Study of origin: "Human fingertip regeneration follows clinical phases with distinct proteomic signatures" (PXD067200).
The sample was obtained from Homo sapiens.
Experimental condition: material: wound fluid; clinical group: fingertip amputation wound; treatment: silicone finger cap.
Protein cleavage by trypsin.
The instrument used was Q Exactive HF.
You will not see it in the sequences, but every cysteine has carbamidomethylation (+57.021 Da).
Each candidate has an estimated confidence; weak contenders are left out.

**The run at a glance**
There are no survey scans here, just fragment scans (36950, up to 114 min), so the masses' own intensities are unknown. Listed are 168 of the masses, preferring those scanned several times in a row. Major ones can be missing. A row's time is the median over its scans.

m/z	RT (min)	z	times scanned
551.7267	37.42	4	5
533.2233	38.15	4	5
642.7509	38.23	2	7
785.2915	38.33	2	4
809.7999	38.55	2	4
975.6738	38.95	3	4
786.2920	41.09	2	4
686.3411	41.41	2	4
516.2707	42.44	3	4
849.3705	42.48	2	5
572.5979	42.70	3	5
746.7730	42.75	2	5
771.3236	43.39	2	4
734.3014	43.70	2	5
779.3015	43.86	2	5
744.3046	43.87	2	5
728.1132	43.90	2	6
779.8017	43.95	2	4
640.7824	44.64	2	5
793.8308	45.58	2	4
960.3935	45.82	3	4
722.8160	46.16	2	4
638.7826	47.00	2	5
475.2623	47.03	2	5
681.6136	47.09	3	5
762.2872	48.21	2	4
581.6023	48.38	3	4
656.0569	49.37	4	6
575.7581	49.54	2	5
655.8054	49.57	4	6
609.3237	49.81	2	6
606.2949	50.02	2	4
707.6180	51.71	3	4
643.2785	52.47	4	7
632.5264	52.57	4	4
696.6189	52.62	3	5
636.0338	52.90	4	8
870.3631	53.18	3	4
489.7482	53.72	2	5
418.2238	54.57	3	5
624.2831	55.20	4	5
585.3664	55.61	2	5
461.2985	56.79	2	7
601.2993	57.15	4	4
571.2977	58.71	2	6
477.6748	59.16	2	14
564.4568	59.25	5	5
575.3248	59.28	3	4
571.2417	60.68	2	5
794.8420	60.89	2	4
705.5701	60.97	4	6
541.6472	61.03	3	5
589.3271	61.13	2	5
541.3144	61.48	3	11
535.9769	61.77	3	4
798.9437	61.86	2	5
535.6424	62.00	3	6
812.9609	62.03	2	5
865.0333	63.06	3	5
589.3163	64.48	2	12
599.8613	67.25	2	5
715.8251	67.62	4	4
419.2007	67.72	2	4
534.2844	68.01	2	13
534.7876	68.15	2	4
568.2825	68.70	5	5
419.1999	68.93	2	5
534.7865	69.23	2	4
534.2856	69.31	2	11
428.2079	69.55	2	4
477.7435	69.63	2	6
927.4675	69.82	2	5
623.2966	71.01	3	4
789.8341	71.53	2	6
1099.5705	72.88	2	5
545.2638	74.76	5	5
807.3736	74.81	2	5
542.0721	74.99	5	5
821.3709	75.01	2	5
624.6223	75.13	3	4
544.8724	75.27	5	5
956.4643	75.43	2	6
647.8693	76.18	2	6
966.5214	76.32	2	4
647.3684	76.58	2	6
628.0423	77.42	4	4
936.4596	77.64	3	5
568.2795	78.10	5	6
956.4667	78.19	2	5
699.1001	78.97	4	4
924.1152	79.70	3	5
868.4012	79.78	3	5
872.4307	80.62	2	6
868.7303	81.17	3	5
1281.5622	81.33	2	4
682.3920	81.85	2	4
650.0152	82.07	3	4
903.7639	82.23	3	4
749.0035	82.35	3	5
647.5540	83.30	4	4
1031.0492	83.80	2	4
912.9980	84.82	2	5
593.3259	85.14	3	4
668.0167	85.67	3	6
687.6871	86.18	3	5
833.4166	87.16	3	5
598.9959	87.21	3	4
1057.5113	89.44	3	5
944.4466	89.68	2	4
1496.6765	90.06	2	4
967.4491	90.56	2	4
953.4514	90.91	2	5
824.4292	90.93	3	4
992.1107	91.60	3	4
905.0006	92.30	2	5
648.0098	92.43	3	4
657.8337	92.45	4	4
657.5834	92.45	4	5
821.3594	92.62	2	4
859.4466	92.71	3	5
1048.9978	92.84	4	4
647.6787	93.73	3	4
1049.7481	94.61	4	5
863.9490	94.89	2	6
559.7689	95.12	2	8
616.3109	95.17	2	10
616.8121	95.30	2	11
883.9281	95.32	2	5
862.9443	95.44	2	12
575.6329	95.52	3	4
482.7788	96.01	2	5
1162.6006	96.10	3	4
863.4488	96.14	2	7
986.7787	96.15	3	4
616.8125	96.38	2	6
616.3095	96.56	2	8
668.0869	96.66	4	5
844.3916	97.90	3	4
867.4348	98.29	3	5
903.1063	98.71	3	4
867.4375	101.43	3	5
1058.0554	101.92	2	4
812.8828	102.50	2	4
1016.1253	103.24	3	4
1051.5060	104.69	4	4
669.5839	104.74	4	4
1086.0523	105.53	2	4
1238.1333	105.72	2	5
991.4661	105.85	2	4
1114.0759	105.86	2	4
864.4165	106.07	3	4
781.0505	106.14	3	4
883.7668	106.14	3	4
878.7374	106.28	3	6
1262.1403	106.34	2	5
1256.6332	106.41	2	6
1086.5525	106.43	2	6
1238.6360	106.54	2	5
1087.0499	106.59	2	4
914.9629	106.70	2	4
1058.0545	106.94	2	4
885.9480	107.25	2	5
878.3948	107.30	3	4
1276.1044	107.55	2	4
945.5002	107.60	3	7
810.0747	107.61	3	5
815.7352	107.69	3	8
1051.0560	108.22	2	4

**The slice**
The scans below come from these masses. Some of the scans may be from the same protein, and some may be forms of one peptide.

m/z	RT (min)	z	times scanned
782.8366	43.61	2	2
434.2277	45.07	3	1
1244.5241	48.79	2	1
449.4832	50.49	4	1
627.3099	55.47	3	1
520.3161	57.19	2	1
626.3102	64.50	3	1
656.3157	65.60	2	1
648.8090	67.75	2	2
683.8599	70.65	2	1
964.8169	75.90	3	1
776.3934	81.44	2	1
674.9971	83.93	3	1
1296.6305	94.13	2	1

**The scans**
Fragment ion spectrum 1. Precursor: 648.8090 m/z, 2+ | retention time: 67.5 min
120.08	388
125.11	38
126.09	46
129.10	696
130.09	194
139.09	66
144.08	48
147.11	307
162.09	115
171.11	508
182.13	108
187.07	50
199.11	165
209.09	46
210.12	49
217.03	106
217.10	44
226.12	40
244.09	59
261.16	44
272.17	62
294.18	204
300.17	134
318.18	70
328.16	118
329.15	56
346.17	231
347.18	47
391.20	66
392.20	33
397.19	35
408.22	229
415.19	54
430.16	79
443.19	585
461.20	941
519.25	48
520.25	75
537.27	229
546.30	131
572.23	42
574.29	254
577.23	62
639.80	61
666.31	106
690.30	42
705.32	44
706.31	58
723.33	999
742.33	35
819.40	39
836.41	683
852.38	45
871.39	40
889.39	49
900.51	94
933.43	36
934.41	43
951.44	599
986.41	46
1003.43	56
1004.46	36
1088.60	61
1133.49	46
Fragment annotation: y1 147.11; y7 836.41; y8 951.44; b3 346.17; b4 461.20; y1-H2O 129.10; y1-NH3 130.09; y8-H2O 933.43; y8-NH3 934.41; b3-H2O 328.16; b4-H2O 443.19; a3 318.18; parent-H2O^2 639.80; int. EG 187.07; int. NE 244.09; int. NEGE 430.16; immonium F 120.08
Call: (fo)-AFVDFNEGEIK
How sure: tentative
From: Inositol polyphosphate 5-phosphatase OCRL (OCRL, Q01968), if the peptide is right

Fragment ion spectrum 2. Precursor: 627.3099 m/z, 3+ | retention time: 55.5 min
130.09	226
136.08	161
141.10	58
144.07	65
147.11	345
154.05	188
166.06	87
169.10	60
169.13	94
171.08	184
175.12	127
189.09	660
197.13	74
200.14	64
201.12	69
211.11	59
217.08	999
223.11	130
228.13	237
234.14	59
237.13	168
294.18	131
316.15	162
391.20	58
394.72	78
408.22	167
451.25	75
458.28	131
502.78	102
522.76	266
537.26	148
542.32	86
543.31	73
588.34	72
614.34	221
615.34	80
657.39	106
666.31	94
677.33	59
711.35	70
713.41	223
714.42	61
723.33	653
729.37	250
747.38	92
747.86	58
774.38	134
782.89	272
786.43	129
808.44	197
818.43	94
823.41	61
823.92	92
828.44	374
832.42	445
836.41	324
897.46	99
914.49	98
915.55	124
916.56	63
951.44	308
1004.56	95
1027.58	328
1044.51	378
Fragment annotation: y1 147.11; y2 234.14; y8 836.41; y9 951.44; y16^2 782.89; y17^2 832.42; b2 217.08; b3 316.15; b11 1044.51; y1-NH3 130.09; y7-H2O 747.38; y16-NH3^2 774.38; y17-H2O^2 823.41; y17-NH3^2 823.92; a2 189.09
Call: SEVGLVGGMVDAIAEAM(ox)SK
How sure: speculative
From: Talin-2 (TLN2, Q9Y4G6), if the peptide is right

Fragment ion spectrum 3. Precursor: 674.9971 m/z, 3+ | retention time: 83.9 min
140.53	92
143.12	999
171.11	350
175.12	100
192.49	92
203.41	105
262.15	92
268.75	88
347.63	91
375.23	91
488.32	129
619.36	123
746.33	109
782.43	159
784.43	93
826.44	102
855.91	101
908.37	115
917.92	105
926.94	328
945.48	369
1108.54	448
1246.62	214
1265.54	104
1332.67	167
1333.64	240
Fragment annotation: y1 175.12; y2 262.15; y3 375.23; y4 488.32; y5 619.36; y6 782.43; y7 945.48; y8 1108.54; y16^2 926.94; b2 171.11; y16-H2O^2 917.92; a2 143.12
Call: AVGSGATFSHYYYMILSR
How sure: firm
From: Complement C4-A (C4A, P0C0L4) (or a close relative)

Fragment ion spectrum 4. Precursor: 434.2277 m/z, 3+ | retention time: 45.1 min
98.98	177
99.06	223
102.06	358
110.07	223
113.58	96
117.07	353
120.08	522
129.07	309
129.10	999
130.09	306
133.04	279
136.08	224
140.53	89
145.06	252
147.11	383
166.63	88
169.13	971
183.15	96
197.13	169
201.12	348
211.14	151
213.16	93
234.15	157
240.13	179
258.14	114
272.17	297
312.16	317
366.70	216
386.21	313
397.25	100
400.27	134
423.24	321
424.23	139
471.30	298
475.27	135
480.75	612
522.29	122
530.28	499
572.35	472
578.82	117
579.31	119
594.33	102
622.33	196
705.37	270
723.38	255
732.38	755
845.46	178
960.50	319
Fragment annotation: y2 272.17; y3 400.27; y4 471.30; y5 572.35; y6 732.38; y6^2 366.70; y7 845.46; y7^2 423.24; y8 960.50; y8^2 480.75; y9^2 530.28; y10^2 578.82; y10^3 386.21; y11^2 622.33; b2 145.06; a2 117.07; int. PVD 312.16; immonium C(cam) 133.04
Call: GSPVDICTAKPR
How sure: firm
From: Antithrombin-III (SERPINC1, P01008)

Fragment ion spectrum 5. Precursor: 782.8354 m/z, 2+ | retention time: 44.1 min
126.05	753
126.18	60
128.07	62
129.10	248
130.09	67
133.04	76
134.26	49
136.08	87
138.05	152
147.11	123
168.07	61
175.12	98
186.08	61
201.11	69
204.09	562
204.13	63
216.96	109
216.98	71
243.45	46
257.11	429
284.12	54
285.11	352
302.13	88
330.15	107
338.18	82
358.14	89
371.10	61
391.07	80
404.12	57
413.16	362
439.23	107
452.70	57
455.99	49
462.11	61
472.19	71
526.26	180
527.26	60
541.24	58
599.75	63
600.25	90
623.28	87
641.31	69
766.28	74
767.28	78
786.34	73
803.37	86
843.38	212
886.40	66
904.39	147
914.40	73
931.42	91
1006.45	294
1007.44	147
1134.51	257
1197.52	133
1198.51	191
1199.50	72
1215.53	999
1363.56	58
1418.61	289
Fragment annotation: -
Call: no confident match

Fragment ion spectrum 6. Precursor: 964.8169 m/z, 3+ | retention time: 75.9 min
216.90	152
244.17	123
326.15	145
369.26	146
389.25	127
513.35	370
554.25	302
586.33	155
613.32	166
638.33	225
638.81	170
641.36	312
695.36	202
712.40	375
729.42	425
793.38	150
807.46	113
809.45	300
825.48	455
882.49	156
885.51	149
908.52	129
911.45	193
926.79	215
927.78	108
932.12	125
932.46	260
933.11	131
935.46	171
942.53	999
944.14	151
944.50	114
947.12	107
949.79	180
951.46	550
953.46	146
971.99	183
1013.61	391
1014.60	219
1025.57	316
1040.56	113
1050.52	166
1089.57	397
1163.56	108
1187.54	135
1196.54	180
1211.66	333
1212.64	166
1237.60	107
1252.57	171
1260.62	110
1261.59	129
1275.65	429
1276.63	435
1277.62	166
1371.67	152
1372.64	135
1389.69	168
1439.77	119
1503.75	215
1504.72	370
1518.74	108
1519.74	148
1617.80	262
Fragment annotation: y4 513.35; y6 729.42; y8 885.51; y9 942.53; y10 1089.57; y11 1275.65; y11^2 638.33; y13 1503.75; y19^2 1050.52; y22^2 1260.62; b6 793.38; b8 951.46; b11^2 638.81; b12 1389.69; b13 1504.72; b14 1617.80; y6-NH3 712.40; y10-CH4SO 1025.57; y11-CH4SO 1211.66; b12-H2O 1371.67; b12-NH3 1372.64; int. PNN 326.15; int. PNNID 554.25
Call: KLMEQYGTPNNIDIWM(ox)GGVSEPLKR
How sure: firm
From: Myeloperoxidase (MPO, P05164)

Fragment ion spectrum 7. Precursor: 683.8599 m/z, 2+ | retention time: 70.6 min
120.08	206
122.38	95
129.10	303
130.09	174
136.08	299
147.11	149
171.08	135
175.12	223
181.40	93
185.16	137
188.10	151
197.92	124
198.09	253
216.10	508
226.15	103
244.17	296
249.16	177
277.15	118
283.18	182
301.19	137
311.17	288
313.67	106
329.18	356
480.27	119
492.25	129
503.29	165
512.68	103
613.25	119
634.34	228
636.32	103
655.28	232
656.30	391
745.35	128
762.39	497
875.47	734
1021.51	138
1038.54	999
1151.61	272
Fragment annotation: y1 175.12; y7 875.47; y8 1038.54; y9 1151.61; b3 216.10; b4 329.18; b5 492.25; y8-NH3 1021.51; b3-H2O 198.09; b4-H2O 311.17; a3 188.10; a4 301.19; int. LY-CO 249.16; int. LY 277.15; immonium Y 136.08
Call: GTGLYELWKSGR
How sure: fair
Other contenders: GTGLYLEWKSGR [speculative]
From: Elongator complex protein 3 (ELP3, Q9H9T3), if the peptide is right

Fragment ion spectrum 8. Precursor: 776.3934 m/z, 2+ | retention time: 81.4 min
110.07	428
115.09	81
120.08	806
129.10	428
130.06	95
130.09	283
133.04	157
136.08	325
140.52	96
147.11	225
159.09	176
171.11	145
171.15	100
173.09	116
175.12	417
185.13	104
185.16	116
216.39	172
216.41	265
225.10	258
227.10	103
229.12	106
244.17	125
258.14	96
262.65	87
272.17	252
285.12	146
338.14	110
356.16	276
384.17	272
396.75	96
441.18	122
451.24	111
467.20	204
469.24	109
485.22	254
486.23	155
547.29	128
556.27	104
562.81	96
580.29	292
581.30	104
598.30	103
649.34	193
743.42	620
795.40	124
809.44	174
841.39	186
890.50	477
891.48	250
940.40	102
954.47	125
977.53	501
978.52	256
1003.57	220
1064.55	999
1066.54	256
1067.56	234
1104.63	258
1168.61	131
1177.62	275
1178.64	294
Fragment annotation: y1 175.12; y6 841.39; y7 954.47; y8 1067.56; y9 1168.61; b3 384.17; b4 485.22; b5 598.30; y5-CH4SO 649.34; y7-NH3^2 469.24; y8-CH4SO 1003.57; b4-H2O 467.20; b5-H2O 580.29; b9-NH3 1066.54; immonium H 110.07; immonium F 120.08; immonium Y 136.08
Call: (+26)-YGHTLIQPFM(ox)FR
How sure: speculative
From: Myeloperoxidase (MPO, P05164), if the peptide is right

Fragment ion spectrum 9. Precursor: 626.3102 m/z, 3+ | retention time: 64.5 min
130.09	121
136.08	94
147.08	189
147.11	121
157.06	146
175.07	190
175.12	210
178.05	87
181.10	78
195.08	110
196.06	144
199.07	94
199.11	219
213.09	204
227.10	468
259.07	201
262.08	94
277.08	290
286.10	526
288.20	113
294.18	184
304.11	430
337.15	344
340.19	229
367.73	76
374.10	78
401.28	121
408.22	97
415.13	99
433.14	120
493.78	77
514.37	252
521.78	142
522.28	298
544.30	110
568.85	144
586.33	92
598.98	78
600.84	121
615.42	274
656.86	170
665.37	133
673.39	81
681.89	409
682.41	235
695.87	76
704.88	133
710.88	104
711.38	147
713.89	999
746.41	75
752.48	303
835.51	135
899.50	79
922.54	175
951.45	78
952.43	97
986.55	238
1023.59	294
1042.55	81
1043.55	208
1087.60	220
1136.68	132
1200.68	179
Fragment annotation: y1 175.12; y2 288.20; y3 401.28; y4 514.37; y5 615.42; y6 752.48; y7 899.50; y8 986.55; y8^2 493.78; y9 1087.60; y9^2 544.30; y10 1200.68; y10^2 600.84; y11^2 665.37; y12^2 713.89; b2 175.07; b3 304.11; y6-H2O^2 367.73; y7-CH4SO 835.51; y8-CH4SO 922.54; y9-CH4SO 1023.59; y10-CH4SO 1136.68; y10-CH4SO^2 568.85; y11-NH3^2 656.86; y12-CH4SO^2 681.89; y12-H2O^2 704.88; b2-H2O 157.06; b3-H2O 286.10; b4-H2O 433.14; a2 147.08; int. PE-CO 199.11; int. PE 227.10; int. EM(ox)-H2O 259.07; int. EM(ox) 277.08; int. PEL 340.19
Call: SSEM(ox)PELTSM(ox)HTLLLR
How sure: firm
From: Myeloperoxidase (MPO, P05164)

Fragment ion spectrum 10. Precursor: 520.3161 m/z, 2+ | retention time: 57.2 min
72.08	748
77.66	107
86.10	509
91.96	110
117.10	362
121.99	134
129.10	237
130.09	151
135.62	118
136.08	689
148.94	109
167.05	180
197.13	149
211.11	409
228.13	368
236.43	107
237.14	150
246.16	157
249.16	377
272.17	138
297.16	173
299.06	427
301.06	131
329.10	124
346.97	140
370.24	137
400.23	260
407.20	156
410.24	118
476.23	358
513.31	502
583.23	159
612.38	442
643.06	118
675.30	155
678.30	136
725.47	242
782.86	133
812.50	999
Fragment annotation: y2 272.17; y4 400.23; y5 513.31; y6 612.38; y7 725.47; y8 812.50; b2 228.13; b2-NH3 211.11; b3-H2O 297.16; b4-H2O 410.24; immonium V 72.08; immonium L/I 86.10
Call: VQSLVLGAPR
How sure: firm
From: Integrin alpha-M (ITGAM, P11215) (or a close relative)

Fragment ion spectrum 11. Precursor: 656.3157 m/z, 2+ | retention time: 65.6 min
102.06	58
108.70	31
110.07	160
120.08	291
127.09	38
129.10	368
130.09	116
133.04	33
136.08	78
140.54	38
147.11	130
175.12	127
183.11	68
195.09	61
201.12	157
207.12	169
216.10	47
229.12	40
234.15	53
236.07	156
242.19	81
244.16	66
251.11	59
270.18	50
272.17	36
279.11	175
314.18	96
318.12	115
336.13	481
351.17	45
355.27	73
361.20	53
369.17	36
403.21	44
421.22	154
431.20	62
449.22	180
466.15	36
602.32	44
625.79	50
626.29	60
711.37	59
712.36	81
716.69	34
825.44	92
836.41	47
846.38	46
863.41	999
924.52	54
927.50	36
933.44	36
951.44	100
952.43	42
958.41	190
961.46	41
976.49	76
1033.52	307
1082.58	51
Fragment annotation: y1 175.12; y2 361.20; y7 863.41; y8 976.49; y9 1033.52; b2 279.11; b3 336.13; b4 449.22; b9 951.44; y7-NH3 846.38; b3-H2O 318.12; b4-H2O 431.20; b9-H2O 933.44; a2 251.11; a4 421.22; int. HG 195.09; immonium H 110.07; immonium Y 136.08
Call: (+26)-DHGLPGYNAWR
How sure: fair
From: Myeloperoxidase (MPO, P05164) (or a close relative), if the peptide is right

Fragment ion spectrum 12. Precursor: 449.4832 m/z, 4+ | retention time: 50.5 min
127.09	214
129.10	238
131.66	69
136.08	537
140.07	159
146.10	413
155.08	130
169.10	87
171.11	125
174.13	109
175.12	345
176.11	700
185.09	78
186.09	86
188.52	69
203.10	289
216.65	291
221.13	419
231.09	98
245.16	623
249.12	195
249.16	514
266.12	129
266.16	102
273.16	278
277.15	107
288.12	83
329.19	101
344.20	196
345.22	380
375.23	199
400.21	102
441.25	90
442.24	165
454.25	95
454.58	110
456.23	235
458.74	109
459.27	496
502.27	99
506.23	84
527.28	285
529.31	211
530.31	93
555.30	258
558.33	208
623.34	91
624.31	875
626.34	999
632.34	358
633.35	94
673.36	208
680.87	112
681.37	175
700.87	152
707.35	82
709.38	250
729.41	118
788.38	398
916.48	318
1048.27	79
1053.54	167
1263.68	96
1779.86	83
Fragment annotation: y1 175.12; y3 345.22; y4 459.27; y5 558.33; y6 673.36; y7 788.38; y8 916.48; y8^2 458.74; y9 1053.54; y9^2 527.28; y11 1263.68; y11^2 632.34; y12^2 680.87; y12^3 454.25; y13^2 709.38; b2 249.12; y4-NH3 442.24; y11-H2O^2 623.34; y13-NH3^2 700.87; a2 221.13; int. TEG 288.12; y12^3 isotope 454.58; y12^2 isotope 681.37
Call: FTEGPPLHKDDVNGIR
How sure: firm
From: Matrix metalloproteinase-9 (MMP9, P14780)

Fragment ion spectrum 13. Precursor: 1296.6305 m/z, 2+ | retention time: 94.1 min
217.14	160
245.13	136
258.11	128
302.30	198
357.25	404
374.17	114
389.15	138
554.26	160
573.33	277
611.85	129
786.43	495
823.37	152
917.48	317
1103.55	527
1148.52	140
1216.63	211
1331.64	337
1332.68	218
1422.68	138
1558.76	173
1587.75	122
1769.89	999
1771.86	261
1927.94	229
Fragment annotation: y3 357.25; y5 573.33; y8 786.43; y9 917.48; y10 1103.55; y11 1216.63; y12 1331.64; y14 1558.76; y16 1769.89; y18 1927.94; b2 245.13; b3 374.17; b7 823.37; b10 1148.52; a2 217.14; int. EQ 258.11; int. MEQ 389.15; int. PNNID 554.26
Call: LMEQYGTPNNIDIWMGGVSEPLK
How sure: firm
From: Myeloperoxidase (MPO, P05164)

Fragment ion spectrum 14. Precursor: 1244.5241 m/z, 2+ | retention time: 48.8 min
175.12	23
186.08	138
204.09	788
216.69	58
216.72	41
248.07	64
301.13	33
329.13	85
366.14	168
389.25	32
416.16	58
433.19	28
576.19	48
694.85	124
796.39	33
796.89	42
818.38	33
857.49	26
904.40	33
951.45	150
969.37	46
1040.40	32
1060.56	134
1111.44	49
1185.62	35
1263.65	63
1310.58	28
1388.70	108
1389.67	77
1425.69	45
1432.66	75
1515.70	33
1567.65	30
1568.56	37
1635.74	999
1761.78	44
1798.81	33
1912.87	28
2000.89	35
Fragment annotation: y1 175.12; y3 389.25; y8 857.49; y11 1185.62; b2 248.07; b4 416.16; b5 576.19; HexNAc-H2O oxonium 186.08; HexNAc oxonium 204.09; HexHexNAc oxonium 366.14; Y1^2 818.38; Y0 1432.66; Y1 1635.74; Y3 2000.89; int. CPA 329.13
Call: SCPACPGSN(HexNAc2Hex4)ITIR with an M+1 precursor
How sure: good
From: Myeloperoxidase (MPO, P05164)

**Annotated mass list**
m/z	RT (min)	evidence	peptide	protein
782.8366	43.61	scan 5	unassigned	-
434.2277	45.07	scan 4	GSPVDICTAKPR	SERPINC1
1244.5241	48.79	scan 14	SCPACPGSN(HexNAc2Hex4)ITIR with an M+1 precursor	MPO
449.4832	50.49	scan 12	FTEGPPLHKDDVNGIR	MMP9
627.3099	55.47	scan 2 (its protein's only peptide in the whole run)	SEVGLVGGMVDAIAEAM(ox)SK (only a guess)	TLN2, if the peptide is right (rests on one peptide)
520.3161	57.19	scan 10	VQSLVLGAPR	ITGAM (or a close relative)
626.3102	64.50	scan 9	SSEM(ox)PELTSM(ox)HTLLLR	MPO
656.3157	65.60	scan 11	(+26)-DHGLPGYNAWR (uncertain)	MPO (or a close relative), if the peptide is right
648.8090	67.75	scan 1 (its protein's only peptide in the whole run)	(fo)-AFVDFNEGEIK (only a guess)	OCRL, if the peptide is right (rests on one peptide)
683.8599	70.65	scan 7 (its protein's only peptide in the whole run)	GTGLYELWKSGR (uncertain)	ELP3, if the peptide is right (rests on one peptide)
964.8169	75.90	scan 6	KLMEQYGTPNNIDIWM(ox)GGVSEPLKR	MPO
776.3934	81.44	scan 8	(+26)-YGHTLIQPFM(ox)FR (only a guess)	MPO, if the peptide is right
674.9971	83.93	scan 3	AVGSGATFSHYYYMILSR	C4A (or a close relative)
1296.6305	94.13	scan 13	LMEQYGTPNNIDIWMGGVSEPLK	MPO

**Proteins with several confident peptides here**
- Scans 6, 9, 13 and 14: 4 peptides of Myeloperoxidase (MPO, P05164). These scans cover residues 315-327, 406-421 and 629-653 of its 745 residues. Scans 8 and 11 may belong here too.